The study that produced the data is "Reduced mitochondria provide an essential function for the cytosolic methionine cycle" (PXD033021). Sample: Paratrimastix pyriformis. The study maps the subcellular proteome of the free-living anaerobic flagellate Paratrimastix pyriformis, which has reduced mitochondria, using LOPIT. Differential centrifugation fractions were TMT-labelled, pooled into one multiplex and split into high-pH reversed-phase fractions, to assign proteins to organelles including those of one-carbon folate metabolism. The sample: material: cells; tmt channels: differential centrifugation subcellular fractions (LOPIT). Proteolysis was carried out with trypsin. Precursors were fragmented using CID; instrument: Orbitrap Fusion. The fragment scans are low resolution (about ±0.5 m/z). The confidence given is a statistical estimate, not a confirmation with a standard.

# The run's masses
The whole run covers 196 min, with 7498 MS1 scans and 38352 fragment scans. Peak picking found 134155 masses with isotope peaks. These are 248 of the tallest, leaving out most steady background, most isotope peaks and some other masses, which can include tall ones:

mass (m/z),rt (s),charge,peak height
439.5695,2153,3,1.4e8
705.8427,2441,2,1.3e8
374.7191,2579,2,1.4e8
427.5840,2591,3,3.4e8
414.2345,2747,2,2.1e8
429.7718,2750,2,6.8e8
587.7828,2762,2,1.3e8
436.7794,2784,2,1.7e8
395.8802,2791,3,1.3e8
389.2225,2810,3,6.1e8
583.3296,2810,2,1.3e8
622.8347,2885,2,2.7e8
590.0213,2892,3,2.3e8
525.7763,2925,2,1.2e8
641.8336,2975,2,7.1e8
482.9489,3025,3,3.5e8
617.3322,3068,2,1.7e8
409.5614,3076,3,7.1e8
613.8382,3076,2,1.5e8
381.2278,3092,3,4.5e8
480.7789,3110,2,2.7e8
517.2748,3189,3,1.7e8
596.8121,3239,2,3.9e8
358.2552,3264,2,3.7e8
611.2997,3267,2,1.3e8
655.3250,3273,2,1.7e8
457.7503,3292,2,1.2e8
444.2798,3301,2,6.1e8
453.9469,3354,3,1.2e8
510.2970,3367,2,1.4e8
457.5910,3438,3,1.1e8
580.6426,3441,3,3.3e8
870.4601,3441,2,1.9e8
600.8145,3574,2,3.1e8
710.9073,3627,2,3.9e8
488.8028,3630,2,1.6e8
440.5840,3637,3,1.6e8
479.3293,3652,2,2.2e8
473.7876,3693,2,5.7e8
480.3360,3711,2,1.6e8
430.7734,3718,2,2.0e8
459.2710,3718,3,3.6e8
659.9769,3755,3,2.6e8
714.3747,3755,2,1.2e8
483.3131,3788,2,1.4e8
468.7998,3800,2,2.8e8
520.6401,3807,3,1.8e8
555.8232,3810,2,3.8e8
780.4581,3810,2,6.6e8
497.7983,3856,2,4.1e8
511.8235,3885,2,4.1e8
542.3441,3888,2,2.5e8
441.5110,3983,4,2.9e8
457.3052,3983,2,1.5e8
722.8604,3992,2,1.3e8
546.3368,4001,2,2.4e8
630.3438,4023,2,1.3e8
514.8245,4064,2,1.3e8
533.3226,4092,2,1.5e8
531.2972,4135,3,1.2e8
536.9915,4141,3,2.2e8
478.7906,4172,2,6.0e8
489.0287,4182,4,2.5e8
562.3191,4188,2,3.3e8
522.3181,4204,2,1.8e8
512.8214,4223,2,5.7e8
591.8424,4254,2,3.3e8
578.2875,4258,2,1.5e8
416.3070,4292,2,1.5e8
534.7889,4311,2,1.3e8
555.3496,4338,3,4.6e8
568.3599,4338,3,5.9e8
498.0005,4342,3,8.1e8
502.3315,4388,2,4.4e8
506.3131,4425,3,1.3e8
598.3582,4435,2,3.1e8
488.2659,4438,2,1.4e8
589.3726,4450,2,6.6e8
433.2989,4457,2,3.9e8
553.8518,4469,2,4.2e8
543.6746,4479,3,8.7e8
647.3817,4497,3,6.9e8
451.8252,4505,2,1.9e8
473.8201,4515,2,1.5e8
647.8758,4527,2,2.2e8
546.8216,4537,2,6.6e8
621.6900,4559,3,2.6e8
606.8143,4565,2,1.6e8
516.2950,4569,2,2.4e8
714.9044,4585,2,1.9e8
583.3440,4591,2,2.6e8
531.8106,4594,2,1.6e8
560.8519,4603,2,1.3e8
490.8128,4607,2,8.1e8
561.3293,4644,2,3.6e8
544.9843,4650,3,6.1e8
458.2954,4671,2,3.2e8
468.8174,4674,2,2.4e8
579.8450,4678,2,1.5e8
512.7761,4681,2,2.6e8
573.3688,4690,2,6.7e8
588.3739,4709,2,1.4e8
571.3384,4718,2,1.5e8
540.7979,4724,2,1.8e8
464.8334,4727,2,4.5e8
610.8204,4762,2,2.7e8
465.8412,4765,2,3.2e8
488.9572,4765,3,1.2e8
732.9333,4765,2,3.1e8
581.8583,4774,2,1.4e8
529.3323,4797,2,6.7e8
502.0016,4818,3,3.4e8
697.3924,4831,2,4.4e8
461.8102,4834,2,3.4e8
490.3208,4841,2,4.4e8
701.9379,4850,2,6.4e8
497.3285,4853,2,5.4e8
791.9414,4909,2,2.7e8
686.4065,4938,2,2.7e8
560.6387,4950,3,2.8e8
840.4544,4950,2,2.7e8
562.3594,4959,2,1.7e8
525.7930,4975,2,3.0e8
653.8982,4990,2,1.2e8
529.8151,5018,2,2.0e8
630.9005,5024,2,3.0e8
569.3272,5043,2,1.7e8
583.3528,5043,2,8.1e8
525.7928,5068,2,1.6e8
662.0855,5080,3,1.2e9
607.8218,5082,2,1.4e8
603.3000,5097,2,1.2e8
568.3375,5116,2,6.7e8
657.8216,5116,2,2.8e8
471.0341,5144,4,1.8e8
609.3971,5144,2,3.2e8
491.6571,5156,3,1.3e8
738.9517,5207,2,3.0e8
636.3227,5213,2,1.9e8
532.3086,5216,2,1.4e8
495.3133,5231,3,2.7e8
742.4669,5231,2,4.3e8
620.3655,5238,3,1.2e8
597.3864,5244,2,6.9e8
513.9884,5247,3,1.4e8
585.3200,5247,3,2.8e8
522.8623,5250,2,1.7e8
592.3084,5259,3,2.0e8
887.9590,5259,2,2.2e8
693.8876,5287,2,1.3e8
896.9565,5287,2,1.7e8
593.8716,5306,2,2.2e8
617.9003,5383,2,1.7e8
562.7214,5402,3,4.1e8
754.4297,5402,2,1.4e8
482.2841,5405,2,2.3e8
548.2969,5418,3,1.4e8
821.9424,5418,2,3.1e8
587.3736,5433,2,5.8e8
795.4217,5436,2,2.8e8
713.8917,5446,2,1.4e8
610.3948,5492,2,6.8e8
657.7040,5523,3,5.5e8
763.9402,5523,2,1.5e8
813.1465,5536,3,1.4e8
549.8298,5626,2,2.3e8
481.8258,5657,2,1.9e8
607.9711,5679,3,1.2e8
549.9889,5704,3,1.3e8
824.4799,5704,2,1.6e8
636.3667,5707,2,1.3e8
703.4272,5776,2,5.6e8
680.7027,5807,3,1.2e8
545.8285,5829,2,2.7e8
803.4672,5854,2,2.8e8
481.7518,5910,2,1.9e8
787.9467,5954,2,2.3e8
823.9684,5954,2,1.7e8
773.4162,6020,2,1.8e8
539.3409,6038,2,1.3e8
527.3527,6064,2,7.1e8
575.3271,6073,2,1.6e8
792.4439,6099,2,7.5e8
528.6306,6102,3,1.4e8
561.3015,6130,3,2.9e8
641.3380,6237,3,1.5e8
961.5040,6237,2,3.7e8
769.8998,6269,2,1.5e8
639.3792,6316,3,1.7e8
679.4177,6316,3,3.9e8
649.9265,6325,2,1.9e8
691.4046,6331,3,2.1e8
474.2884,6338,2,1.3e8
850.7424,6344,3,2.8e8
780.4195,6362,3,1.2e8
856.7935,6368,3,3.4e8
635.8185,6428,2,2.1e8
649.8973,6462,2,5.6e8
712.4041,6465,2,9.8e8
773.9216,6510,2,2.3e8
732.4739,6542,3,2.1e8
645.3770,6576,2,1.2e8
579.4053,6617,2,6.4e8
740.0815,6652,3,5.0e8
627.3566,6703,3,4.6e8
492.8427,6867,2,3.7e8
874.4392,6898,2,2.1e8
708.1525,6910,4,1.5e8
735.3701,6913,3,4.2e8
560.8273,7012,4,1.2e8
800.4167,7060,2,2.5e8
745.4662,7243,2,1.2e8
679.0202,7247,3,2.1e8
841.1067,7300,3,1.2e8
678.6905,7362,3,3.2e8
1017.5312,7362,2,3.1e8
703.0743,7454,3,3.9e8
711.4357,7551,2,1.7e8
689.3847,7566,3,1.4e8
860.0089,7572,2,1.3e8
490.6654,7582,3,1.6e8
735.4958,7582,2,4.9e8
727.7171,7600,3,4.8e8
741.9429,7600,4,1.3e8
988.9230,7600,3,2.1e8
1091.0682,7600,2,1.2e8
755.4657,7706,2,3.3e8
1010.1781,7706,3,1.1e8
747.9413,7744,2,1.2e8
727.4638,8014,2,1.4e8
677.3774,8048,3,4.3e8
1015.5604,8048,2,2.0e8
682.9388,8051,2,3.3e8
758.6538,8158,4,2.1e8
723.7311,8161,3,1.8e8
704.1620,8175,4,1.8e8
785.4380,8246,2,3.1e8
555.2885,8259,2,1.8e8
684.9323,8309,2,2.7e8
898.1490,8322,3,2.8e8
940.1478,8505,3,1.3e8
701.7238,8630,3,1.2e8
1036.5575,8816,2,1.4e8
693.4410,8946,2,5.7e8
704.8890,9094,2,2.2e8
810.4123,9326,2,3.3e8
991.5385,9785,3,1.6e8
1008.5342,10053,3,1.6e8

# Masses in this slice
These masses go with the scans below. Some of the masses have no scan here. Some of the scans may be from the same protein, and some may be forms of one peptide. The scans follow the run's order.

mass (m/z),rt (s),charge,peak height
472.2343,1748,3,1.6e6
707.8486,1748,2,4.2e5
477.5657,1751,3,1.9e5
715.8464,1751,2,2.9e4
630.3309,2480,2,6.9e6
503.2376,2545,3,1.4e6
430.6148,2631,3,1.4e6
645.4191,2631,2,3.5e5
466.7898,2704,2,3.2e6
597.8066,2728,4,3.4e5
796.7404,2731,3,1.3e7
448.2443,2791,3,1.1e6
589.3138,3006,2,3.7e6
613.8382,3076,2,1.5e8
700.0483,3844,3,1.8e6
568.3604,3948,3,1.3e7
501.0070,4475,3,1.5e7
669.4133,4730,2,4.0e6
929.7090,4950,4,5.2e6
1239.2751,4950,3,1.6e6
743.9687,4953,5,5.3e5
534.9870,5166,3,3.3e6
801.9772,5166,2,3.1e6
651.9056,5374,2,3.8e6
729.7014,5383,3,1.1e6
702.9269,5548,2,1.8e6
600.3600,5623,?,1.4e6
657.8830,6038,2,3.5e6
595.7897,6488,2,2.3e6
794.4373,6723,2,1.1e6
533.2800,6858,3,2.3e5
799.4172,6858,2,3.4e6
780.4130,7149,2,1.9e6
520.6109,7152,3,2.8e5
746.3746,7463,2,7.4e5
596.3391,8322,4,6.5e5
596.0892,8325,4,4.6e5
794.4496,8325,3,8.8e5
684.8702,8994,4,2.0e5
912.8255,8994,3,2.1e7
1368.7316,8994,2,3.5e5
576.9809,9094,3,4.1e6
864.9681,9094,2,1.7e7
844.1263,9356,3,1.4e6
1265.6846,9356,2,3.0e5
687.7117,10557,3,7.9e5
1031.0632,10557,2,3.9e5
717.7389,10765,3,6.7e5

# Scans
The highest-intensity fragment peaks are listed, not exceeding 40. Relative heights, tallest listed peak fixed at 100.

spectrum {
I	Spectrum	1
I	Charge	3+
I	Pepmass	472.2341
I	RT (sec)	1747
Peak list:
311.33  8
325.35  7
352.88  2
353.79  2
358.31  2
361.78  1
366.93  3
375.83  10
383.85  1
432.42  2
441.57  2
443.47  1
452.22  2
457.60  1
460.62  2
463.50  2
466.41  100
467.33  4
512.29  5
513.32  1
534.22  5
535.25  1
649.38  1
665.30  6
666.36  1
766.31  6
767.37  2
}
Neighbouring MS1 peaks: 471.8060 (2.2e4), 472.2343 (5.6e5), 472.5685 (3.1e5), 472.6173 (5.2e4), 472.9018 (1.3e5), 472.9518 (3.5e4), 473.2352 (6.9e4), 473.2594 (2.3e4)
Best hit: [+229.1629]-QPGHTMAQC[+57.0215]R
Confidence in the match: very high, 99%
Matched peaks:
- 466.41: prec-18(3+)
- 375.83: b5(2+)
- 325.35: b4(2+)
- 665.30: y5
- 766.31: y6
- 534.22: y4
- 512.29: b3
- 452.22: y7(2+)
- 767.37: y6 iso1
- 432.42: b6-18(2+)
- 649.38: b4
- 535.25: y4 iso1
- 666.36: y5 iso1
- 513.32: b3 iso1

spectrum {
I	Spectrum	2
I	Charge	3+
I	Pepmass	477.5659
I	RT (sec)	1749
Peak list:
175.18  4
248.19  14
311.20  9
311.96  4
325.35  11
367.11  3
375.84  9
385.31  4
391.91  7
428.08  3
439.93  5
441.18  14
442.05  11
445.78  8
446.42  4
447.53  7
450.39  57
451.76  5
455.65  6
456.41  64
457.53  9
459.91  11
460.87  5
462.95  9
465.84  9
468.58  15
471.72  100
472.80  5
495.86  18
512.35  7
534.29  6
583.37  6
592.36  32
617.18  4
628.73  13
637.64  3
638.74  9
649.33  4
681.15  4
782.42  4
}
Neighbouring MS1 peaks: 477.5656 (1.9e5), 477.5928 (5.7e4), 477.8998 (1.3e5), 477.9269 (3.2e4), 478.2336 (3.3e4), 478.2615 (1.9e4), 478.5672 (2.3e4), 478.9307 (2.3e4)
Against scan 1, the neutral mass is about 16.00 Da heavier. The peaks in common include scan 1's b3, b4, b4(2+), b5(2+) and y4. Shifted by that mass: scan 1's y6 to 782.42.
Best hit: [+229.1629]-QPGHTM[+15.9949]AQC[+57.0215]R
Confidence in the match: very high, 99%
Matched peaks:
- 471.72: prec-18(3+)
- 628.73: b9(2+)
- 325.35: b4(2+)
- 375.84: b5(2+)
- 391.91: y6(2+)
- 512.35: b3
- 534.29: y4
- 175.18: y1
- 782.42: y6
- 649.33: b4

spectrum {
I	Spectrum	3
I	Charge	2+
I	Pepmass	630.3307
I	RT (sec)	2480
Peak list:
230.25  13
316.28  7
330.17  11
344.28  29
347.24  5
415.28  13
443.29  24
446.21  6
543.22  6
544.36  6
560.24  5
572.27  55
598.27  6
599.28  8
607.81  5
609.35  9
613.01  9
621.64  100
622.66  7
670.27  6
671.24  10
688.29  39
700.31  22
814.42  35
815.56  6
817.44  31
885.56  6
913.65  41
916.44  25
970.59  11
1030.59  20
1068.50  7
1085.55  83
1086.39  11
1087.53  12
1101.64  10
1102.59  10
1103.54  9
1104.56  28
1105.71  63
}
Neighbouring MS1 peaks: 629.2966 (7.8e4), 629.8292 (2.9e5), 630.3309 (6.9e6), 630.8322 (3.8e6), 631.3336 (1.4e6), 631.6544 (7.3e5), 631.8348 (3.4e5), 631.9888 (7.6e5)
Best hit: [+229.1629]-NVEQNVGDR
Confidence in the match: very high, 99%
Matched peaks:
- 621.64: prec-18(2+)
- 1085.55: b8
- 572.27: b3
- 913.65: b6
- 688.29: y6
- 814.42: b5
- 817.44: y7
- 344.28: b1
- 916.44: y8
- 443.29: b2
- 700.31: b4
- 415.28: a2
- 1086.39: b8 iso1
- 330.17: y3-17
- 970.59: b7
- 671.24: y6-17
- 316.28: a1
- 1068.50: b8-17
- 815.56: b5 iso1
- 885.56: a6
- 543.22: y5-17
- 446.21: y4
- 670.27: y6-18
- 560.24: y5
- 347.24: y3

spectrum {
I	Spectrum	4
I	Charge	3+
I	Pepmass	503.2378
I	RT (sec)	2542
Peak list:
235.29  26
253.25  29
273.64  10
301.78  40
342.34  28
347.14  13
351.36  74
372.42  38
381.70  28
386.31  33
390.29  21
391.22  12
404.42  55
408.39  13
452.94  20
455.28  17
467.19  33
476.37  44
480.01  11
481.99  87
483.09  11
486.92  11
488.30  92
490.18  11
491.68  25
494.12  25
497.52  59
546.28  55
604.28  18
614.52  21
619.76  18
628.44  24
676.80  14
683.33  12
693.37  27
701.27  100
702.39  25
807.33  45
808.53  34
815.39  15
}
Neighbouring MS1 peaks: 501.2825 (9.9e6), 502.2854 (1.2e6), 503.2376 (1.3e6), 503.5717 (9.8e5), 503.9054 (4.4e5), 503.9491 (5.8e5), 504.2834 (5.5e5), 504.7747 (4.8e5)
Best hit: [+229.1629]-GVC[+57.0215]M[+15.9949]NPVDHPH
Confidence in the match: very high, 99%
Matched peaks:
- 701.27: y6
- 481.99: y8(2+)
- 351.36: y6(2+)
- 497.52: prec-18(3+)
- 546.28: b3
- 404.42: b5(2+)
- 807.33: b5
- 386.31: b2
- 253.25: y2
- 342.34: y6-18(2+)
- 693.37: b4
- 702.39: y6 iso1
- 628.44: b9(2+)
- 390.29: y3
- 452.94: b6(2+)
- 604.28: y5
- 815.39: y7
- 676.80: b10(2+)
- 408.39: y7(2+)

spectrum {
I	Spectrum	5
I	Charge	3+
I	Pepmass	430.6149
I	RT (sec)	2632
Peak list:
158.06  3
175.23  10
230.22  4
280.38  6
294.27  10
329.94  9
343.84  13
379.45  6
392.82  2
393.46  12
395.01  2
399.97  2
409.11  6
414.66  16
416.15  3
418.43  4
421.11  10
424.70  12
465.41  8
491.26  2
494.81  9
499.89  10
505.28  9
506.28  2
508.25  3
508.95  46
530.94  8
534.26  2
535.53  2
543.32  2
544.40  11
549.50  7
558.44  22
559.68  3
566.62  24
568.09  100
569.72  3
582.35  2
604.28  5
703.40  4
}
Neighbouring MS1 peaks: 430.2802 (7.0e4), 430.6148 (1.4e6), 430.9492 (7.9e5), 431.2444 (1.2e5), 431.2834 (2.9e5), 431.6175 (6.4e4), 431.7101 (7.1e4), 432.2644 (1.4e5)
Best hit: [+229.1629]-K[+229.1629]VVSGSVR
Confidence in the match: very high, 99%
Matched peaks:
- 508.95: b6(2+)
- 558.44: b7(2+)
- 343.84: b2(2+) or y7-17(2+)
- 393.46: b3(2+)
- 424.70: prec-18(3+)
- 175.23: y1
- 294.27: b1(2+) or y6-17(2+)
- 499.89: b6-18(2+)
- 505.28: y5
- 465.41: b5(2+)
- 549.50: b7-18(2+)
- 604.28: y6
- 703.40: y7
- 418.43: y4
- 158.06: y1-17
- 506.28: y5 iso1

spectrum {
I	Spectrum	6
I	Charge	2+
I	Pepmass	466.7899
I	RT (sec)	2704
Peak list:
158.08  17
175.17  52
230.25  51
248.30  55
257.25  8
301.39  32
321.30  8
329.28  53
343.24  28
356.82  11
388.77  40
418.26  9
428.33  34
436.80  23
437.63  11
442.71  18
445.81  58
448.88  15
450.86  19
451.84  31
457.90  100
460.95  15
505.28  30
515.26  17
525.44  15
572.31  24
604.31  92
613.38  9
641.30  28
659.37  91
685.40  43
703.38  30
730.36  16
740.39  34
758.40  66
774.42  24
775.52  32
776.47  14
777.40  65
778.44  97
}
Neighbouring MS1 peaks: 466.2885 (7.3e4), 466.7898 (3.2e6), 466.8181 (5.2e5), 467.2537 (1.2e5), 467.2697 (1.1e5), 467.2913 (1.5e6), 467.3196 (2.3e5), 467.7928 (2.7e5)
Against scan 5, this peptide measures about 357.26 Da lighter. Recurring here: that scan's y1, y4, y5 and y6.
Best hit: [+229.1629]-VVSGSVR
Confidence in the match: high, 95%
Matched peaks:
- 457.90: prec-18(2+)
- 604.31: y6
- 659.37: b5
- 758.40: b6
- 329.28: b1
- 175.17: y1
- 428.33: b2
- 505.28: y5
- 343.24: y3-18
- 641.30: b5-18
- 572.31: b4
- 158.08: y1-17
- 515.26: b3
- 418.26: y4
- 257.25: y2-17

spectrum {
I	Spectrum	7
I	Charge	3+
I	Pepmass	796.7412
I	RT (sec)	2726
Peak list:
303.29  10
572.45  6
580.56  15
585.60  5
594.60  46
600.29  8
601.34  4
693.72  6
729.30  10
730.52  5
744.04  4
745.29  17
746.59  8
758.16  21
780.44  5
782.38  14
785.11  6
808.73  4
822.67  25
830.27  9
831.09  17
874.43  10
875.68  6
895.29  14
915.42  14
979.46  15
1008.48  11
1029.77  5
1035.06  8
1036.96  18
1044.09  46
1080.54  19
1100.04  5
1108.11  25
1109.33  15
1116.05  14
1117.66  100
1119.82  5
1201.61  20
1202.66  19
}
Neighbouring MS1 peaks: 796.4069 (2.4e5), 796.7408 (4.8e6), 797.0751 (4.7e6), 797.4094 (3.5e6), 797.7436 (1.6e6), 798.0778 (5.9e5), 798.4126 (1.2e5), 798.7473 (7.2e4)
Best hit: [+229.1629]-SGPEETK[+229.1629]PTEEGQQEQR
Confidence in the match: very high, 99%
Matched peaks:
- 594.60: b7(2+)
- 822.67: b11(2+)
- 758.16: b10(2+)
- 1201.61: y10
- 1202.66: y10 iso1
- 1036.96: y16(2+)
- 745.29: y6
- 979.46: b14(2+)
- 915.42: b13(2+)
- 895.29: y13(2+)
- 1008.48: y15(2+)
- 729.30: b5
- 874.43: y7
- 303.29: y2
- 830.27: b6 or y12(2+)
- 600.29: b4
- 572.45: a4
- 693.72: b9(2+)

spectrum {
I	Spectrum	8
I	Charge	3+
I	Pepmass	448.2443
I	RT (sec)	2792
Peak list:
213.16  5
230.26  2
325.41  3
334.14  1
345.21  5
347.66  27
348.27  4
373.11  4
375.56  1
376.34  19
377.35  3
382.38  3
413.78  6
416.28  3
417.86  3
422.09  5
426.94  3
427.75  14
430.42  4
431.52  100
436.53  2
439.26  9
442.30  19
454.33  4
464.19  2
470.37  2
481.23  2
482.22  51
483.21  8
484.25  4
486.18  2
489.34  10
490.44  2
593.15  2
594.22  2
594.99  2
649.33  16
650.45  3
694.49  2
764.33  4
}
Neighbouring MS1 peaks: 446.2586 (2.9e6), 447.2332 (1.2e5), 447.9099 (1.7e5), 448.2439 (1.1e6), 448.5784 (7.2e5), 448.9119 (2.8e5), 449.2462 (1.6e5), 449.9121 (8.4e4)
Best hit: [+229.1629]-DHPDC[+57.0215]LK[+229.1629]
Confidence in the match: very high, 99%
Matched peaks:
- 431.52: y5(2+)
- 482.22: b2
- 347.66: b4(2+)
- 442.30: prec-18(3+)
- 376.34: y1
- 649.33: y3
- 427.75: b5(2+)
- 489.34: y2
- 483.21: b2 iso1
- 345.21: b1
- 454.33: a2
- 764.33: y4
- 650.45: y3 iso1
- 377.35: y1 iso1
- 464.19: b2-18
- 490.44: y2 iso1

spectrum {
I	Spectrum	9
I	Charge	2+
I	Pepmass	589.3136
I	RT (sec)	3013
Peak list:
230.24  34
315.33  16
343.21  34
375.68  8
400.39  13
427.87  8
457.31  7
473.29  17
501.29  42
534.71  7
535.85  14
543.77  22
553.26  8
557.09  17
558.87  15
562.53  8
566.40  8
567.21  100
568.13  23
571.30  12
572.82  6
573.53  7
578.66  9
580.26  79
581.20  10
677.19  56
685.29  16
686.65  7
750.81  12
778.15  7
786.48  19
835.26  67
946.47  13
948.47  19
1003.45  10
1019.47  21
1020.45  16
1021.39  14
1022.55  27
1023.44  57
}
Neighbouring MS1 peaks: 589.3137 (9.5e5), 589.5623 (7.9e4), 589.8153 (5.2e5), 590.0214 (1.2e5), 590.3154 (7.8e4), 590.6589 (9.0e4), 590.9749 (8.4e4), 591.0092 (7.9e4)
Best hit: [+229.1629]-LGTPSTC[+57.0215]GR
Confidence in the match: very high, 99%
Matched peaks:
- 835.26: y8
- 677.19: y6
- 501.29: b3
- 343.21: b1
- 786.48: b6
- 473.29: a3
- 315.33: a1
- 685.29: b5
- 400.39: b2
- 946.47: b7
- 1003.45: b8
- 778.15: y7

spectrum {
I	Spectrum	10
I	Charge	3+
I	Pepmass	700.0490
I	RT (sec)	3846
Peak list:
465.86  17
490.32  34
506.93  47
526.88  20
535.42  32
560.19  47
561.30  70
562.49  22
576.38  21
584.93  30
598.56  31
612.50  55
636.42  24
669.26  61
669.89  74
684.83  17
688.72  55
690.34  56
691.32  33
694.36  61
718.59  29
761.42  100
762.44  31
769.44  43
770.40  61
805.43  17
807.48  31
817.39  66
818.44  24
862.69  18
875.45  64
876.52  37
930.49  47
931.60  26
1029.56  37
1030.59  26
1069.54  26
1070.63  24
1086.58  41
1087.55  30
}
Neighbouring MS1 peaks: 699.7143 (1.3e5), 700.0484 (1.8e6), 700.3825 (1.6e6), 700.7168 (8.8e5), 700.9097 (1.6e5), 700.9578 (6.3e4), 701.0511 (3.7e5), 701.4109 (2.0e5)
Best hit: [+229.1629]-ASGN[+0.9840]SAVIVGHNAEANK[+229.1629]
Confidence in the match: high, 90%
Matched peaks:
- 761.42: y5
- 561.30: y3
- 817.39: b7
- 875.45: y6
- 694.36: prec-18(3+)
- 770.40: y13(2+)
- 669.26: b12(2+)
- 690.34: y4
- 612.50: b11(2+)
- 560.19: b4
- 930.49: b8
- 769.44: b14(2+)
- 1086.58: b10
- 1029.56: b9
- 876.52: y6 iso1
- 490.32: y2
- 535.42: y8(2+)
- 762.44: y5 iso1
- 584.93: y9(2+)
- 1087.55: b10 iso1
- 1069.54: y8
- 931.60: b8 iso1
- 1030.59: b9 iso1
- 818.44: b7 iso1
- 562.49: y3 iso1
- 465.86: b8(2+)

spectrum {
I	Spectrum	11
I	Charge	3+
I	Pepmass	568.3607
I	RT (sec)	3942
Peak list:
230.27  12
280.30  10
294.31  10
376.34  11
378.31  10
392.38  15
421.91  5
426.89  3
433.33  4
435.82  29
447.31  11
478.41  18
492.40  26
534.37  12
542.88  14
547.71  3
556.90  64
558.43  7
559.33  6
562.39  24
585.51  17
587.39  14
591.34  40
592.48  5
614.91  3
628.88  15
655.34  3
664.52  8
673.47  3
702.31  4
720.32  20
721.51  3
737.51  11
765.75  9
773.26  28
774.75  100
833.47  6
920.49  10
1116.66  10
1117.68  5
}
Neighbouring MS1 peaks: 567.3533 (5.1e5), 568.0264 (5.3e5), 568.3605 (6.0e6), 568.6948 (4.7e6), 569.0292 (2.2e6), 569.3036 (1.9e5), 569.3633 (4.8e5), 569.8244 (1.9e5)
Best hit: [+229.1629]-K[+229.1629]PVSLEGSAK[+229.1629]
Confidence in the match: very high, 99%
Matched peaks:
- 556.90: b6(2+)
- 591.34: y4
- 435.82: b4(2+)
- 492.40: b5(2+)
- 562.39: prec-18(3+)
- 720.32: y5
- 585.51: b7(2+)
- 392.38: b3(2+)
- 628.88: b8(2+)
- 587.39: b1
- 534.37: y3
- 376.34: y1
- 447.31: y2
- 294.31: b1(2+)
- 1116.66: y9
- 920.49: y7
- 664.52: b9(2+)
- 833.47: y6
- 592.48: y4 iso1
- 1117.68: y9 iso1
- 702.31: y5-18
- 721.51: y5 iso1
- 655.34: b9-18(2+)

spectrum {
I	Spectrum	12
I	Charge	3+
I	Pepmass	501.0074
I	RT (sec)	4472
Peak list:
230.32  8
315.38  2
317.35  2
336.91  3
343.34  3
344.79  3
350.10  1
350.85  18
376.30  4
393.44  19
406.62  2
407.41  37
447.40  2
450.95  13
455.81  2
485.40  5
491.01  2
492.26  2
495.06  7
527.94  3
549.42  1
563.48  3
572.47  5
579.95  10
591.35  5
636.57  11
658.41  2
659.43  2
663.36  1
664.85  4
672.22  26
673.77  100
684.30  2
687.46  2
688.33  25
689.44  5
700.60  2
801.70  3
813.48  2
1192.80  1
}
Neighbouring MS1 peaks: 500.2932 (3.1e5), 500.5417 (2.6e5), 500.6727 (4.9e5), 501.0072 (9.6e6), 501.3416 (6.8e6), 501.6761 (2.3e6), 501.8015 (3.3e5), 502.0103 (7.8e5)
Best hit: [+229.1629]-LK[+229.1629]LPSGAK[+229.1629]
Confidence in the match: very high, 99%
Matched peaks:
- 407.41: b3(2+)
- 688.33: y5
- 350.85: b2(2+)
- 579.95: y7(2+)
- 495.06: prec-18(3+)
- 689.44: y5 iso1
- 591.35: y4
- 376.30: y1
- 801.70: y6
- 343.34: b1
- 344.79: y5(2+)
- 563.48: b7(2+)
- 527.94: b6(2+)

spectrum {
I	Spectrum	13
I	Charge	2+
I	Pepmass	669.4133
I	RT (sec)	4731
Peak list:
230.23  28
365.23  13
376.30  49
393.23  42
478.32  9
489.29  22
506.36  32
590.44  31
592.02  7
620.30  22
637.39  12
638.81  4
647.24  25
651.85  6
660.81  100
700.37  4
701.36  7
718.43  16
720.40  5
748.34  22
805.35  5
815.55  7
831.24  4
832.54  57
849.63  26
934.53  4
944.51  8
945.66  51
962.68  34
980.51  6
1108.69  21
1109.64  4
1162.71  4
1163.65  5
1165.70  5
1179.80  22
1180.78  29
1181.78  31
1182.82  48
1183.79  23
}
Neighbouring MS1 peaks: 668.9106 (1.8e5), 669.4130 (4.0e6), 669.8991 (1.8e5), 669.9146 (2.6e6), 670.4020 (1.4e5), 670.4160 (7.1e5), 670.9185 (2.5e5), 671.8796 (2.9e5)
Best hit: [+229.1629]-YLNQTIK[+229.1629]
Confidence in the match: very high, 99%
Matched peaks:
- 660.81: prec-18(2+)
- 832.54: y5
- 945.66: y6
- 376.30: y1
- 393.23: b1
- 962.68: b6
- 506.36: b2
- 590.44: y3
- 849.63: b5
- 489.29: y2
- 748.34: b4
- 620.30: b3
- 718.43: y4
- 365.23: a1
- 478.32: a2
- 944.51: b6-18
- 815.55: y5-17
- 701.36: y4-17
- 720.40: a4
- 934.53: a6
- 700.37: y4-18

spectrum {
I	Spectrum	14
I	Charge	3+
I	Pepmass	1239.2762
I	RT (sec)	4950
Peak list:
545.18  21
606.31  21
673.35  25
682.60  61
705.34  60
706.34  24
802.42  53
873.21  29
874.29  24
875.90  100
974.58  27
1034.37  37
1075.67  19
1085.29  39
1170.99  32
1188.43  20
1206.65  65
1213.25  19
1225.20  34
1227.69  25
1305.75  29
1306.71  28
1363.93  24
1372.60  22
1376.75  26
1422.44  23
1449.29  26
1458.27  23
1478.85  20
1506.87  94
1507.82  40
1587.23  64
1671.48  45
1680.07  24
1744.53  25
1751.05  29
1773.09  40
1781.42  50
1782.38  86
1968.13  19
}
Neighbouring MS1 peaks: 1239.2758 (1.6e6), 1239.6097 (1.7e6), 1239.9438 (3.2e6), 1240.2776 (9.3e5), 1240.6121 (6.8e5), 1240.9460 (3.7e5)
Best hit: [+229.1629]-EGEGAEATTTEATATSTEGAEEGK[+229.1629]EDVTEK[+229.1629]
Confidence in the match: high, 90%
Matched peaks:
- 682.60: y8(2+)
- 705.34: y4
- 802.42: b6
- 1034.37: y15(2+)
- 1170.99: y18(2+)
- 1305.75: b11
- 873.21: b7
- 974.58: b8
- 1376.75: b12
- 673.35: b5
- 1363.93: y8
- 706.34: y4 iso1
- 1422.44: y23(2+)
- 545.18: b3
- 606.31: y3
- 1075.67: b9 or y16-18(2+)

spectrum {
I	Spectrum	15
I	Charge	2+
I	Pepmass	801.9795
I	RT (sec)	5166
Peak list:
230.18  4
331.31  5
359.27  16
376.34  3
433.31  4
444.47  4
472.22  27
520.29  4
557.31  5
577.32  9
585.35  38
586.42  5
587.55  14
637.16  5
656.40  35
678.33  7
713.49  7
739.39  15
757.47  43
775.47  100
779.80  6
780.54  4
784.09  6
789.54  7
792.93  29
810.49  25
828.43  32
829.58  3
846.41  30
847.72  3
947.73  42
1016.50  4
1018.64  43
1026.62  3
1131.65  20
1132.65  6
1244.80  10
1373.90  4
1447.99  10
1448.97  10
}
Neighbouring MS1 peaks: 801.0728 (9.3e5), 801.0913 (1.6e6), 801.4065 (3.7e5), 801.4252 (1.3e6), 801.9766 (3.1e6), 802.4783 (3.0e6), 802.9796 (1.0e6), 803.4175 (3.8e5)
Best hit: [+229.1629]-ELLATAPTGSGK[+229.1629]
Confidence in the match: very high, 99%
Matched peaks:
- 775.47: y6
- 1018.64: y9
- 757.47: b5
- 947.73: y8
- 585.35: b3
- 656.40: b4
- 828.43: b6
- 846.41: y7
- 792.93: prec-18(2+)
- 472.22: b2
- 810.49: b6-18
- 1131.65: y10
- 359.27: b1
- 739.39: b5-18
- 1244.80: y11
- 577.32: y4
- 678.33: y5
- 1132.65: y10 iso1
- 586.42: b3 iso1
- 331.31: a1
- 444.47: a2
- 433.31: y2
- 520.29: y3
- 1026.62: b8
- 376.34: y1

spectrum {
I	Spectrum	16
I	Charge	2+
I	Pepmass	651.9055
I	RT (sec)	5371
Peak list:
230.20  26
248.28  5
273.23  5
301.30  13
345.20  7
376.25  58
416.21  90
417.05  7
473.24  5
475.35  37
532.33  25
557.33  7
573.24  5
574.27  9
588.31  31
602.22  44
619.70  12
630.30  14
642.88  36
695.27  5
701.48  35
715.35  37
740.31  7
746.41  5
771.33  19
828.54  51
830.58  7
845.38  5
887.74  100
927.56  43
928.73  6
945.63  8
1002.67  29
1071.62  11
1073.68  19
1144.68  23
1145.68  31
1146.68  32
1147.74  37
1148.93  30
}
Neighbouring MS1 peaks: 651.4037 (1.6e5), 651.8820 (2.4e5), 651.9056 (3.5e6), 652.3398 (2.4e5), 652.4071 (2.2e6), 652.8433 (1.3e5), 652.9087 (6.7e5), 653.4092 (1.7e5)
Best hit: [+229.1629]-ADGELLVK[+229.1629]
Confidence in the match: very high, 99%
Matched peaks:
- 887.74: y6
- 416.21: b2
- 376.25: y1
- 828.54: b6
- 602.22: b4
- 927.56: b7
- 715.35: b5
- 475.35: y2
- 642.88: prec-18(2+)
- 701.48: y4
- 588.31: y3
- 1002.67: y7
- 301.30: b1
- 574.27: a4
- 830.58: y5
- 417.05: b2 iso1
- 928.73: b7 iso1
- 273.23: a1
- 473.24: b3

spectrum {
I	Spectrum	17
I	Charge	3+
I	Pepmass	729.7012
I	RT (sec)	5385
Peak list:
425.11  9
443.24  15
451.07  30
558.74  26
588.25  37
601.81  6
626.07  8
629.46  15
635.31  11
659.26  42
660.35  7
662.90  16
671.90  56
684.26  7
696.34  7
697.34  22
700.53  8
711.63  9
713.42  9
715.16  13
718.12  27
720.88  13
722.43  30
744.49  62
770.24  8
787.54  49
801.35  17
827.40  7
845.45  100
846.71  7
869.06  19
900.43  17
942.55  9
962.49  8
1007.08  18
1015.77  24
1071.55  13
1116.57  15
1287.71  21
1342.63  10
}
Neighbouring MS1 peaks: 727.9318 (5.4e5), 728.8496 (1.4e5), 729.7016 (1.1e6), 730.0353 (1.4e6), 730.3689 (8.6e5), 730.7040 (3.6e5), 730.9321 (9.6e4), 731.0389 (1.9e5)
Best hit: [+229.1629]-LNTADTPETDIQAHFER
Confidence in the match: very high, 99%
Matched peaks:
- 845.45: b6
- 744.49: b5
- 671.90: y11(2+)
- 787.54: y6
- 659.26: y5
- 588.25: y4
- 722.43: y12(2+)
- 451.07: y3
- 558.74: y9(2+)
- 1015.77: y8
- 1287.71: b10
- 869.06: b14(2+)
- 1007.08: b16(2+)
- 900.43: y7
- 662.90: y11-18(2+)
- 1116.57: y9
- 629.46: b4
- 1071.55: b8
- 635.31: b10-18(2+)
- 1342.63: y11
- 713.42: y12-18(2+)
- 942.55: b7 or b15(2+)
- 770.24: y6-17
- 660.35: y5 iso1
- 827.40: b6-18

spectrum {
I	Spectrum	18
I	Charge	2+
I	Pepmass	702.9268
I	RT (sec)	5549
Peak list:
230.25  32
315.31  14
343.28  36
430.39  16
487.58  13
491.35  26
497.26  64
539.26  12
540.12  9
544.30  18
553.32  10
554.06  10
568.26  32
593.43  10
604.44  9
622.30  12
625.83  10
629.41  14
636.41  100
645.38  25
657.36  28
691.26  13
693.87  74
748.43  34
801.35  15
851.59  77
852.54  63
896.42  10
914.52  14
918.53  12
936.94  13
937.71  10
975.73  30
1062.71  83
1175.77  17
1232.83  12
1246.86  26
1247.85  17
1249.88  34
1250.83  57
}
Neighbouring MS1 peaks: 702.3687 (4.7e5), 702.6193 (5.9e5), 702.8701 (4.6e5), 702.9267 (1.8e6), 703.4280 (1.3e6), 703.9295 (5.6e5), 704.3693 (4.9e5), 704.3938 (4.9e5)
Best hit: [+229.1629]-ISGGLGSIK[+229.1629]D
Confidence in the match: very high, 99%
Matched peaks:
- 636.41: b9(2+)
- 1062.71: y9
- 693.87: prec-18(2+)
- 343.28: b1
- 748.43: y5
- 975.73: y8
- 657.36: b5
- 491.35: y2
- 544.30: b4
- 430.39: b2
- 801.35: b7
- 315.31: a1
- 914.52: b8
- 629.41: a5
- 918.53: y7
- 604.44: y3

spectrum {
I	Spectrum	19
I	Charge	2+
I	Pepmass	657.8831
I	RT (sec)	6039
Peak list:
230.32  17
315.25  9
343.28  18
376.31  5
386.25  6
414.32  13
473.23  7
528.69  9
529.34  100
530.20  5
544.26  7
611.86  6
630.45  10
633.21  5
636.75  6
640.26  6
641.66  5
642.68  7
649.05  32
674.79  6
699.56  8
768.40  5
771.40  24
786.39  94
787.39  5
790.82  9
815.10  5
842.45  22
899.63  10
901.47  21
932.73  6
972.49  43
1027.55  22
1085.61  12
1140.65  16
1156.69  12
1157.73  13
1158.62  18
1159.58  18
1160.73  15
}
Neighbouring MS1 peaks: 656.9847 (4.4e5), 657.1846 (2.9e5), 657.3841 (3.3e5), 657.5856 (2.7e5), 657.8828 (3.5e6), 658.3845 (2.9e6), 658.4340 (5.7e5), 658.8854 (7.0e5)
Best hit: [+229.1629]-LADELAGQLR
Confidence in the match: very high, 99%
Matched peaks:
- 529.34: b3
- 786.39: y7
- 972.49: y9
- 649.05: prec-18(2+)
- 771.40: b5
- 842.45: b6
- 1027.55: b8
- 901.47: y8
- 343.28: b1
- 1140.65: b9
- 414.32: b2
- 899.63: b7
- 630.45: a4
- 315.25: a1
- 473.23: y4
- 544.26: y5
- 640.26: b4-18
- 386.25: a2
- 530.20: b3 iso1
- 768.40: y7-18
- 787.39: y7 iso1

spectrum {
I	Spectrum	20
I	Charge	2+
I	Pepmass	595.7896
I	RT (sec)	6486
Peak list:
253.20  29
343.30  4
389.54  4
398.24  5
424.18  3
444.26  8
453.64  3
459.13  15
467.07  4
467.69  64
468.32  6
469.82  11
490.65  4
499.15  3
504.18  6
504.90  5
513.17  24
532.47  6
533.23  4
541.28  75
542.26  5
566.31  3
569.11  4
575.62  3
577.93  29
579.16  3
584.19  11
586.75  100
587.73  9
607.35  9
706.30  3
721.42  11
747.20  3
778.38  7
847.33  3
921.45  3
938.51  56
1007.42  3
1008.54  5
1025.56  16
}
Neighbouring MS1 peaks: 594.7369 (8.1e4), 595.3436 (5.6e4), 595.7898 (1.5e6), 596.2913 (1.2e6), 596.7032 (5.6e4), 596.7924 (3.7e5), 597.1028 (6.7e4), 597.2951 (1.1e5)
Best hit: [+229.1629]-LTYNGC[+57.0215]SF
Confidence in the match: very high, 99%
Matched peaks:
- 586.75: prec-18(2+)
- 938.51: b6
- 253.20: y2
- 1025.56: b7
- 721.42: b4
- 584.19: y5
- 607.35: b3
- 444.26: b2
- 778.38: b5
- 1008.54: b7-17
- 343.30: b1
- 566.31: y5-18
- 747.20: y6
- 1007.42: b7-18
- 921.45: b6-17

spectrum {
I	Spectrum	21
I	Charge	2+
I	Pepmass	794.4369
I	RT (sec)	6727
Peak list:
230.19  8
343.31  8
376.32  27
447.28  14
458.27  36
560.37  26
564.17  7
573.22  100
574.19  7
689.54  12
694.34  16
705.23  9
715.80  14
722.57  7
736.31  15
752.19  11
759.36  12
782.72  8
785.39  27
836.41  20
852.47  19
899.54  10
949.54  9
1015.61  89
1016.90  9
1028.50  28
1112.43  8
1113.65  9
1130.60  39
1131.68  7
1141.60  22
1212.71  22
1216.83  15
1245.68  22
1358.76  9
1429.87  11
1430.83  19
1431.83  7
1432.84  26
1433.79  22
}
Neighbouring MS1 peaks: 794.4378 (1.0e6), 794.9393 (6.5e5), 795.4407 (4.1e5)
Best hit: [+229.1629]-LDDYYELAK[+229.1629]
Confidence in the match: very high, 99%
Matched peaks:
- 573.22: b3
- 1015.61: y6
- 1130.60: y7
- 458.27: b2
- 1028.50: b6
- 376.32: y1
- 785.39: prec-18(2+)
- 560.37: y3
- 1212.71: b8
- 1245.68: y8
- 1141.60: b7
- 852.47: y5
- 736.31: b4
- 447.28: y2
- 689.54: y4
- 899.54: b5
- 1113.65: y7-17 or a7
- 343.31: b1
- 574.19: b3 iso1
- 1131.68: y7 iso1

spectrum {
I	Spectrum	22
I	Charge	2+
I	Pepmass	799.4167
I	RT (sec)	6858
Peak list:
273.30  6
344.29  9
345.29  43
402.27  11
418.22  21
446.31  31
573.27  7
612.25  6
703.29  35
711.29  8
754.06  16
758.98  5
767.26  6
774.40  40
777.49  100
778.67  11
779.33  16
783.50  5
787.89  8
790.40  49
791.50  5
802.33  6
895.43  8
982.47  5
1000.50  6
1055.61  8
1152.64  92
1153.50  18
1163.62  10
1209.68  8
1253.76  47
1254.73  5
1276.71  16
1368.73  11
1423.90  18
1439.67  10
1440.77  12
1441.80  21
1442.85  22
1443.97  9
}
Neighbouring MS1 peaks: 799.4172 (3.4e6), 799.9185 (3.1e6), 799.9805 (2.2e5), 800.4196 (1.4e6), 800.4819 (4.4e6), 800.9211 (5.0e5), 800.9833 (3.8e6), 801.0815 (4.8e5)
Best hit: [+229.1629]-DTPC[+57.0215]VPTYLFR
Confidence in the match: very high, 99%
Matched peaks:
- 1152.64: y9
- 790.40: prec-18(2+)
- 1253.76: y10
- 345.29: b1
- 703.29: b4
- 446.31: b2
- 418.22: a2 or y3-17
- 1153.50: y9 iso1
- 1423.90: b10
- 1276.71: b9
- 1163.62: b8
- 895.43: y7
- 1055.61: y8
- 802.33: b5
- 1000.50: b7
- 1254.73: y10 iso1
- 982.47: b7-18

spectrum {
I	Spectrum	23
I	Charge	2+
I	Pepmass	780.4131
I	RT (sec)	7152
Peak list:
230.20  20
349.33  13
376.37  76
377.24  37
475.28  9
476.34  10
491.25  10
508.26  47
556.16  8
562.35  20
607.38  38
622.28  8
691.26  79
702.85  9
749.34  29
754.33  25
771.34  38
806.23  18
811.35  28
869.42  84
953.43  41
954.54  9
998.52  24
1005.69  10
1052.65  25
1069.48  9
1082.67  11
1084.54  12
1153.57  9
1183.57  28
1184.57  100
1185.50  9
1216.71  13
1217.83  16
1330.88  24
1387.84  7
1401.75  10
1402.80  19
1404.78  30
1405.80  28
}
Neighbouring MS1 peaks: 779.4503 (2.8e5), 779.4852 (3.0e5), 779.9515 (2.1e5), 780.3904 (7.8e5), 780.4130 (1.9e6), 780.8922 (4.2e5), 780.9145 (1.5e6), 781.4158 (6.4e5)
Best hit: [+229.1629]-FMVFDEADK[+229.1629]
Confidence in the match: very high, 99%
Matched peaks:
- 1184.57: b8
- 869.42: b5
- 691.26: y4
- 376.37: y1
- 508.26: b2
- 953.43: y6
- 771.34: prec-18(2+)
- 607.38: b3
- 1183.57: y8
- 754.33: b4
- 1052.65: y7
- 998.52: b6
- 562.35: y3
- 349.33: a1
- 491.25: y2
- 1069.48: b7
- 1185.50: b8 iso1
- 954.54: y6 iso1

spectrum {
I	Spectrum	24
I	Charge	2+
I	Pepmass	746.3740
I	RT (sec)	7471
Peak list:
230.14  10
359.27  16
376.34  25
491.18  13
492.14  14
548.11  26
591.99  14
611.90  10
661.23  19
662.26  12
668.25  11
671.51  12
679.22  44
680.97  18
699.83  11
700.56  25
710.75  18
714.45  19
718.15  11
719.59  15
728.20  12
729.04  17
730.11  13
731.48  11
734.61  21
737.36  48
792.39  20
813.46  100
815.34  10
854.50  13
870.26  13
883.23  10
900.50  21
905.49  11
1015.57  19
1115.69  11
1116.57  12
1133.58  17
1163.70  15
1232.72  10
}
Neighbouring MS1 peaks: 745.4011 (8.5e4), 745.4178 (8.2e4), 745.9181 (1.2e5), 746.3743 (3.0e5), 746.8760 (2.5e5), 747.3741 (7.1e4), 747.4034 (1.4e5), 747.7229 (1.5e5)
Best hit: [+229.1629]-EPMIISN[+0.9840]C[+57.0215]GQL
Confidence in the match: high, 95%
Matched peaks:
- 813.46: b5
- 737.36: prec-18(2+)
- 679.22: y6
- 700.56: b4
- 900.50: b6
- 792.39: y7
- 1015.57: b7
- 1133.58: y10
- 359.27: b1
- 1116.57: y10-17
- 905.49: y8
- 1232.72: b9

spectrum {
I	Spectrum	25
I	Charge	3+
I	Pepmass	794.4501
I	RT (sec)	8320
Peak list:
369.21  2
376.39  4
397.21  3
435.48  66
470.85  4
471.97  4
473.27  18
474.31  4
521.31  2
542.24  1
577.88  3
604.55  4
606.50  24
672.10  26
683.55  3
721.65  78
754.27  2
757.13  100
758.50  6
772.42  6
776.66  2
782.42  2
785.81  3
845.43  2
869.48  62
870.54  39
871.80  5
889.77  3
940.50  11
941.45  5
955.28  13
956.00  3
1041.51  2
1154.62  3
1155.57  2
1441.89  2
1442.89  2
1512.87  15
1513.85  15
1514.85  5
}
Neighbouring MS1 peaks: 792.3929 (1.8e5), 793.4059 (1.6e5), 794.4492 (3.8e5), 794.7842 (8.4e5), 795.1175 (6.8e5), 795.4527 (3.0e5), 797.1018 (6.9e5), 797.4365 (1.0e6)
Best hit: [+229.1629]-GAALSTDPVLGMVAPPAMPK[+229.1629]
Confidence in the match: very high, 99%
Matched peaks:
- 757.13: b14(2+)
- 721.65: b13(2+)
- 435.48: y6(2+)
- 869.48: y6
- 870.54: y6 iso1
- 672.10: b12(2+)
- 606.50: b11(2+)
- 473.27: y2
- 1512.87: b14
- 1513.85: b14 iso1
- 955.28: b18(2+)
- 940.50: y7
- 772.42: y5
- 941.45: y7 iso1
- 470.85: y7(2+)
- 474.31: y2 iso1
- 376.39: y1
- 577.88: b10(2+)
- 1154.62: b10
- 1041.51: b9
- 845.43: b7
- 1441.89: b13
- 1442.89: b13 iso1
- 1155.57: b10 iso1
- 542.24: b4

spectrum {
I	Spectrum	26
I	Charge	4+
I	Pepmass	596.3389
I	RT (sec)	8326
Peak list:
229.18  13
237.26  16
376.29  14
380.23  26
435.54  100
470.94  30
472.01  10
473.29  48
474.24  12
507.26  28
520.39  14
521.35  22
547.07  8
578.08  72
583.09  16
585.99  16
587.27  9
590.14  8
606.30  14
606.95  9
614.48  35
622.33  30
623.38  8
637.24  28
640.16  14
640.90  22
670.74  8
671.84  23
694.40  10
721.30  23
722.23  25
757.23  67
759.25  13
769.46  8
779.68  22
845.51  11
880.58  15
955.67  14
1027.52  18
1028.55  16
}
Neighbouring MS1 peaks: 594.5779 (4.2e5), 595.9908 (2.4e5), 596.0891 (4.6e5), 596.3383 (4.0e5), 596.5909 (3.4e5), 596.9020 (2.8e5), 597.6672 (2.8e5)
Best hit: [+229.1629]-GAALSTDPVLGMVAPPAMPK[+229.1629] with an M+1 precursor
Confidence in the match: high, 90%
Matched peaks:
- 435.54: y6(2+)
- 578.08: b10(2+)
- 757.23: b14(2+)
- 473.29: y2
- 614.48: y10(2+)
- 470.94: y7(2+)
- 721.30: b13(2+)
- 671.84: b12(2+)
- 585.99: y9(2+)
- 237.26: y2(2+)
- 880.58: b17-18(2+)
- 520.39: y8(2+)
- 376.29: y1
- 606.30: b11(2+)
- 474.24: y2 iso1
- 845.51: b7
- 587.27: y3-17
- 670.74: y11(2+)

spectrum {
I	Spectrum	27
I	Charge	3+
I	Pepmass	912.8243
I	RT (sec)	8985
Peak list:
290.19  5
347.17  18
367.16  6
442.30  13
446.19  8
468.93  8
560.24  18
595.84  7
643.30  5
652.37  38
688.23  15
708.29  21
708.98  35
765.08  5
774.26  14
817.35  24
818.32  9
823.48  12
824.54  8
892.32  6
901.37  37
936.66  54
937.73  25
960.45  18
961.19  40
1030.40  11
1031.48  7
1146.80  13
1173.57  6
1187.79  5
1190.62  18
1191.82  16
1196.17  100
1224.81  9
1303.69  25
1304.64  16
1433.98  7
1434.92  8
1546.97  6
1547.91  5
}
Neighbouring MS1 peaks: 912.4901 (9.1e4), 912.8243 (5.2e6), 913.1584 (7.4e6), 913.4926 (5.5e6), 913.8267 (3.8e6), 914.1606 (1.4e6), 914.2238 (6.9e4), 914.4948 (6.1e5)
Against scan 3, this peptide measures about 1476.80 Da heavier. The peaks in common include scan 3's y3, y4, y5, y6 and y7.
Best hit: [+229.1629]-VLPIGNLPEGTIIC[+57.0215]NVEQNVGDR
Confidence in the match: very high, 99%
Matched peaks:
- 936.66: b7
- 652.37: y11(2+) or b4
- 901.37: y16(2+)
- 708.98: y12(2+)
- 937.73: b7 iso1
- 1303.69: y11
- 817.35: y7
- 1190.62: y10
- 560.24: y5
- 960.45: b16(2+)
- 347.17: y3
- 1191.82: y10 iso1
- 1304.64: y11 iso1
- 688.23: y6
- 774.26: b13(2+)
- 442.30: b2
- 823.48: b6
- 1030.40: y9
- 818.32: y7 iso1
- 468.93: b7(2+)
- 824.54: b6 iso1
- 446.19: y4
- 1434.92: b12 iso1
- 1031.48: y9 iso1
- 595.84: y10(2+)
- 1433.98: b12
- 1546.97: b13
- 1173.57: y10-17
- 643.30: y11-18(2+)
- 1547.91: b13 iso1
- 290.19: y2
- 765.08: b13-18(2+)

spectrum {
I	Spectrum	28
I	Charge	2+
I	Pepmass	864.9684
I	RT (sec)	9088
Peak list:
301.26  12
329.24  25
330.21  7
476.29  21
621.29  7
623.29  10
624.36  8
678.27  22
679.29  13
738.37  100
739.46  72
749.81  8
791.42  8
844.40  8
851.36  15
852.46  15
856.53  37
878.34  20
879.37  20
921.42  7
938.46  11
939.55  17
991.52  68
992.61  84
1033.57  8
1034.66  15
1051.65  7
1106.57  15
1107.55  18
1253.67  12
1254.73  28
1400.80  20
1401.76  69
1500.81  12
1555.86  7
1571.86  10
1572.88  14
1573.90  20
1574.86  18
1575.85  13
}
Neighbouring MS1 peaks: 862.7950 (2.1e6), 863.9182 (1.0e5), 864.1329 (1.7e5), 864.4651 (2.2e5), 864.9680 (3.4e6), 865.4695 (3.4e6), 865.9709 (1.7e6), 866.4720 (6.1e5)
Best hit: [+229.1629]-VFFDISIGGFNAGR
Confidence in the match: very high, 99%
Matched peaks:
- 738.37: b4
- 991.52: y10
- 329.24: b1
- 678.27: y7
- 476.29: b2
- 1400.80: y13
- 878.34: y9
- 1106.57: y11
- 851.36: b5
- 1253.67: y12
- 301.26: a1
- 938.46: b6
- 623.29: b3
- 791.42: y8
- 1033.57: b7-18
- 921.42: b6-17
- 1051.65: b7
- 621.29: y6

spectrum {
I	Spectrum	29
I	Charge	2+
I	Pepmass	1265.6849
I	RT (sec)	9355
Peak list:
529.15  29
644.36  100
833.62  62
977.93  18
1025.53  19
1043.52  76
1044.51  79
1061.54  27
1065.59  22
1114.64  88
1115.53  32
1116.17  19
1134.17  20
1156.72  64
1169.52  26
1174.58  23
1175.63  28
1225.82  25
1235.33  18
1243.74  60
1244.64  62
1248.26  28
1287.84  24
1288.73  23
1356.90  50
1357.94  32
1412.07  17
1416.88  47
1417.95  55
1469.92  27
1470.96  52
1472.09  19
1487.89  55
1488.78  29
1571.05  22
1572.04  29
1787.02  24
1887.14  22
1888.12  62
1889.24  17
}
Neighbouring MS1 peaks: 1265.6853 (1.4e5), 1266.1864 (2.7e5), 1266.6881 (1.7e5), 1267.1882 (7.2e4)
Best hit: [+229.1629]-DALDTNTTLIEAPLPYGDLLR
Confidence in the match: high, 90%
Matched peaks:
- 644.36: b4
- 1114.64: y10
- 1044.51: b8-17
- 1043.52: y9
- 1156.72: b9-18
- 833.62: y7
- 1243.74: y11
- 1487.89: b12
- 1356.90: y12
- 1416.88: b11
- 1115.53: y10 iso1
- 1357.94: y12 iso1
- 1488.78: b12 iso1
- 529.15: b3
- 1469.92: y13
- 1061.54: b8
- 1225.82: y11-18
- 1287.84: b10
- 1288.73: b10 iso1
- 1174.58: b9
- 1887.14: y17
- 1571.05: y14
- 1025.53: y9-18

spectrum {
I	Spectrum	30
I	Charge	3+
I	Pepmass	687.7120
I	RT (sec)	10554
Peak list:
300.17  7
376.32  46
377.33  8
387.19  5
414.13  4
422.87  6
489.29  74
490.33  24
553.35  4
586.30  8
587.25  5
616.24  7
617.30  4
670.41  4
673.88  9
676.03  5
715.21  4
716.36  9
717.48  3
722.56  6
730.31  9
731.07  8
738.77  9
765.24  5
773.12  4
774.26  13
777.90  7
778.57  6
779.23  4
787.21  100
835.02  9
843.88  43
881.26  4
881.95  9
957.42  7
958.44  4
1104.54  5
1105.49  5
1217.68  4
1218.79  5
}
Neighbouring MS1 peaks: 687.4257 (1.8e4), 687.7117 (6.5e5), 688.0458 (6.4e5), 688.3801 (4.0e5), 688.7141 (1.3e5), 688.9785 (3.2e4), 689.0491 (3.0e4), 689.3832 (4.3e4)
Best hit: [+42.0106]-SGLSQAENQFIQNLLK[+229.1629]
Confidence in the match: very high, 99%
Matched peaks:
- 787.21: b14(2+)
- 489.29: y2
- 376.32: y1
- 843.88: b15(2+)
- 490.33: y2 iso1
- 774.26: y11(2+)
- 730.31: b13(2+)
- 881.95: y13(2+)
- 738.77: y10(2+)
- 716.36: y4
- 586.30: b6
- 377.33: y1 iso1
- 957.42: b9
- 777.90: b14-18(2+)
- 300.17: b3
- 422.87: y5(2+)
- 1104.54: b10
- 387.19: b4
- 958.44: b9 iso1
- 715.21: b7
- 1217.68: b11
- 717.48: y4 iso1

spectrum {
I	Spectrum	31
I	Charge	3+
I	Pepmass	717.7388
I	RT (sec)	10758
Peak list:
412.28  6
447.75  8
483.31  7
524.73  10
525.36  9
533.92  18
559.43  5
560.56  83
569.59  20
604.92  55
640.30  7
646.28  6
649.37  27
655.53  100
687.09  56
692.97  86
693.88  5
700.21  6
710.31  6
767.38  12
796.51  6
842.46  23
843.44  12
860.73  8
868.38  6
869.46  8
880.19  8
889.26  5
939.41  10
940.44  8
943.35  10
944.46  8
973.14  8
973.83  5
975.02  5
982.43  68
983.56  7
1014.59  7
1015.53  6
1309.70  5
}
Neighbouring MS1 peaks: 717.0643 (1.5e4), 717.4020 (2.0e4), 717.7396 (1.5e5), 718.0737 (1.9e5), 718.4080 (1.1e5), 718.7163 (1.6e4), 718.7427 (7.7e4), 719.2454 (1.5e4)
Best hit: [+229.1629]-ALPQALAATAATPALEGWLG
Confidence in the match: low, 60%
Matched peaks:
- 655.53: b12(2+)
- 560.56: b10-18(2+)
- 982.43: b18(2+)
- 604.92: b11(2+)
- 842.46: y8
- 569.59: b10(2+)
- 533.92: b9(2+)
- 843.44: y8 iso1
- 943.35: y9
- 880.19: b17-18(2+)
- 860.73: b16(2+)
- 973.14: b18-18(2+)
- 1014.59: y10
- 710.31: b5
- 1309.70: b12
- 889.26: b17(2+)

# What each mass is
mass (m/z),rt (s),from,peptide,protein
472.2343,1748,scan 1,[+229.1629]-QPGHTMAQC[+57.0215]R,protein-tyrosine-phosphatase (A0ABQ8UQ43)
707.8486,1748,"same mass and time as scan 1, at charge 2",[+229.1629]-QPGHTMAQC[+57.0215]R,protein-tyrosine-phosphatase (A0ABQ8UQ43)
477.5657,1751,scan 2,[+229.1629]-QPGHTM[+15.9949]AQC[+57.0215]R,protein-tyrosine-phosphatase (A0ABQ8UQ43)
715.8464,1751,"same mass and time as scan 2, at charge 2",[+229.1629]-QPGHTM[+15.9949]AQC[+57.0215]R,protein-tyrosine-phosphatase (A0ABQ8UQ43)
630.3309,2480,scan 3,[+229.1629]-NVEQNVGDR,60S ribosomal protein L8-3 (A0ABQ8UP62)
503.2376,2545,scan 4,[+229.1629]-GVC[+57.0215]M[+15.9949]NPVDHPH,60S ribosomal protein L8-3 (A0ABQ8UP62)
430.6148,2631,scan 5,[+229.1629]-K[+229.1629]VVSGSVR,60S ribosomal protein L8-3 (A0ABQ8UP62)
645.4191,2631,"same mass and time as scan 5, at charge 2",[+229.1629]-K[+229.1629]VVSGSVR,60S ribosomal protein L8-3 (A0ABQ8UP62)
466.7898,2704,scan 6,[+229.1629]-VVSGSVR,60S ribosomal protein L8-3 (A0ABQ8UP62)
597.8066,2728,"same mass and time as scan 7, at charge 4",[+229.1629]-SGPEETK[+229.1629]PTEEGQQEQR,protein-tyrosine-phosphatase (A0ABQ8UQ43)
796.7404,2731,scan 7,[+229.1629]-SGPEETK[+229.1629]PTEEGQQEQR,protein-tyrosine-phosphatase (A0ABQ8UQ43)
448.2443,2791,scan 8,[+229.1629]-DHPDC[+57.0215]LK[+229.1629],RNA helicase (A0ABQ8U823)
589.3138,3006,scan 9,[+229.1629]-LGTPSTC[+57.0215]GR,60S ribosomal protein L8-3 (A0ABQ8UP62)
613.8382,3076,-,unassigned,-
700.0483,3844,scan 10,[+229.1629]-ASGN[+0.9840]SAVIVGHNAEANK[+229.1629],60S ribosomal protein L8-3 (A0ABQ8UP62)
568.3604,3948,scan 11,[+229.1629]-K[+229.1629]PVSLEGSAK[+229.1629],protein-tyrosine-phosphatase (A0ABQ8UQ43)
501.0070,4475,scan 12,[+229.1629]-LK[+229.1629]LPSGAK[+229.1629],60S ribosomal protein L8-3 (A0ABQ8UP62)
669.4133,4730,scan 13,[+229.1629]-YLNQTIK[+229.1629],Leucine-rich repeat-containing protein 16 (A0ABQ8UF81)
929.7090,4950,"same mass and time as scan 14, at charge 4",[+229.1629]-EGEGAEATTTEATATSTEGAEEGK[+229.1629]EDVTEK[+229.1629],protein-tyrosine-phosphatase (A0ABQ8UQ43)
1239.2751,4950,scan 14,[+229.1629]-EGEGAEATTTEATATSTEGAEEGK[+229.1629]EDVTEK[+229.1629],protein-tyrosine-phosphatase (A0ABQ8UQ43)
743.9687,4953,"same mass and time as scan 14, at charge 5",[+229.1629]-EGEGAEATTTEATATSTEGAEEGK[+229.1629]EDVTEK[+229.1629],protein-tyrosine-phosphatase (A0ABQ8UQ43)
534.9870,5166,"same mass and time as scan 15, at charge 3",[+229.1629]-ELLATAPTGSGK[+229.1629],RNA helicase (A0ABQ8U823)
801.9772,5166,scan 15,[+229.1629]-ELLATAPTGSGK[+229.1629],RNA helicase (A0ABQ8U823)
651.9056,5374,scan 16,[+229.1629]-ADGELLVK[+229.1629],Leucine-rich repeat-containing protein 16 (A0ABQ8UF81)
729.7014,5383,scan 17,[+229.1629]-LNTADTPETDIQAHFER,protein-tyrosine-phosphatase (A0ABQ8UQ43)
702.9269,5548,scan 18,[+229.1629]-ISGGLGSIK[+229.1629]D,60S ribosomal protein L8-3 (A0ABQ8UP62)
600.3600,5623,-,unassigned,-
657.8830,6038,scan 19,[+229.1629]-LADELAGQLR,Leucine-rich repeat-containing protein 16 (A0ABQ8UF81)
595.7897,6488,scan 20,[+229.1629]-LTYNGC[+57.0215]SF,Peptidyl-prolyl cis-trans isomerase (A0ABQ8UZP7)
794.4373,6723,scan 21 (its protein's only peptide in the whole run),[+229.1629]-LDDYYELAK[+229.1629],snRNA-activating protein complex subunit 1 (A0ABQ8UCA2) (rests on one peptide)
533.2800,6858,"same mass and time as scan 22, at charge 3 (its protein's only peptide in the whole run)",[+229.1629]-DTPC[+57.0215]VPTYLFR,Uncharacterized protein (A0ABQ8UVR6) (rests on one peptide)
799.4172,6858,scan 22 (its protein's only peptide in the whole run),[+229.1629]-DTPC[+57.0215]VPTYLFR,Uncharacterized protein (A0ABQ8UVR6) (rests on one peptide)
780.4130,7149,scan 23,[+229.1629]-FMVFDEADK[+229.1629],RNA helicase (A0ABQ8U823)
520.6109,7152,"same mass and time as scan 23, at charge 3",[+229.1629]-FMVFDEADK[+229.1629],RNA helicase (A0ABQ8U823)
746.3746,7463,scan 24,[+229.1629]-EPMIISN[+0.9840]C[+57.0215]GQL,Peptidyl-prolyl cis-trans isomerase (A0ABQ8UZP7)
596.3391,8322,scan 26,[+229.1629]-GAALSTDPVLGMVAPPAMPK[+229.1629] with an M+1 precursor,Leucine-rich repeat-containing protein 16 (A0ABQ8UF81)
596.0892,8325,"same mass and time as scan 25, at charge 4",[+229.1629]-GAALSTDPVLGMVAPPAMPK[+229.1629],Leucine-rich repeat-containing protein 16 (A0ABQ8UF81)
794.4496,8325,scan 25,[+229.1629]-GAALSTDPVLGMVAPPAMPK[+229.1629],Leucine-rich repeat-containing protein 16 (A0ABQ8UF81)
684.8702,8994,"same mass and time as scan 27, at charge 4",[+229.1629]-VLPIGNLPEGTIIC[+57.0215]NVEQNVGDR,60S ribosomal protein L8-3 (A0ABQ8UP62)
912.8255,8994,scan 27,[+229.1629]-VLPIGNLPEGTIIC[+57.0215]NVEQNVGDR,60S ribosomal protein L8-3 (A0ABQ8UP62)
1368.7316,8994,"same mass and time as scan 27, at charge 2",[+229.1629]-VLPIGNLPEGTIIC[+57.0215]NVEQNVGDR,60S ribosomal protein L8-3 (A0ABQ8UP62)
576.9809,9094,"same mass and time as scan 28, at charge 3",[+229.1629]-VFFDISIGGFNAGR,Peptidyl-prolyl cis-trans isomerase (A0ABQ8UZP7)
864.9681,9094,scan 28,[+229.1629]-VFFDISIGGFNAGR,Peptidyl-prolyl cis-trans isomerase (A0ABQ8UZP7)
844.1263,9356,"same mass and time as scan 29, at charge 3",[+229.1629]-DALDTNTTLIEAPLPYGDLLR,Leucine-rich repeat-containing protein 16 (A0ABQ8UF81)
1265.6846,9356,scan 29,[+229.1629]-DALDTNTTLIEAPLPYGDLLR,Leucine-rich repeat-containing protein 16 (A0ABQ8UF81)
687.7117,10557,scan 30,[+42.0106]-SGLSQAENQFIQNLLK[+229.1629],Leucine-rich repeat-containing protein 16 (A0ABQ8UF81)
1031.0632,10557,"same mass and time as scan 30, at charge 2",[+42.0106]-SGLSQAENQFIQNLLK[+229.1629],Leucine-rich repeat-containing protein 16 (A0ABQ8UF81)
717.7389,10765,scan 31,[+229.1629]-ALPQALAATAATPALEGWLG (uncertain),"Leucine-rich repeat-containing protein 16 (A0ABQ8UF81), if the peptide is right"

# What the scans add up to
- Scans 1, 2, 7, 11, 14 and 17: 5 peptides of protein-tyrosine-phosphatase (PAPYR_2310, A0ABQ8UQ43). These scans cover residues 50-66, 243-259, 277-306, 357-366 and 376-385 of its 515 residues.
- Scans 3, 4, 5, 6, 9, 10, 12, 18 and 27: 9 peptides of 60S ribosomal protein L8-3 (PAPYR_2809, A0ABQ8UP62). These scans cover residues 594-616, 622-638, 641-656, 694-704, 712-720 and 739-748 of its 748 residues.
- Scans 8, 15 and 23: 3 peptides of RNA helicase (PAPYR_12712, A0ABQ8U823). These scans cover residues 145-156, 241-247 and 251-259 of its 730 residues.
- Scans 13, 16, 19, 25, 26, 29 and 30: 6 peptides of Leucine-rich repeat-containing protein 16 (PAPYR_6474, A0ABQ8UF81). These scans cover residues 2-17, 27-33, 601-621, 695-714, 906-915 and 937-944 of its 1009 residues. Scan 31 may belong here too.
- Scans 20, 24 and 28: 3 peptides of Peptidyl-prolyl cis-trans isomerase (PAPYR_35, A0ABQ8UZP7). These scans cover residues 6-19, 48-55 and 157-167 of its 167 residues.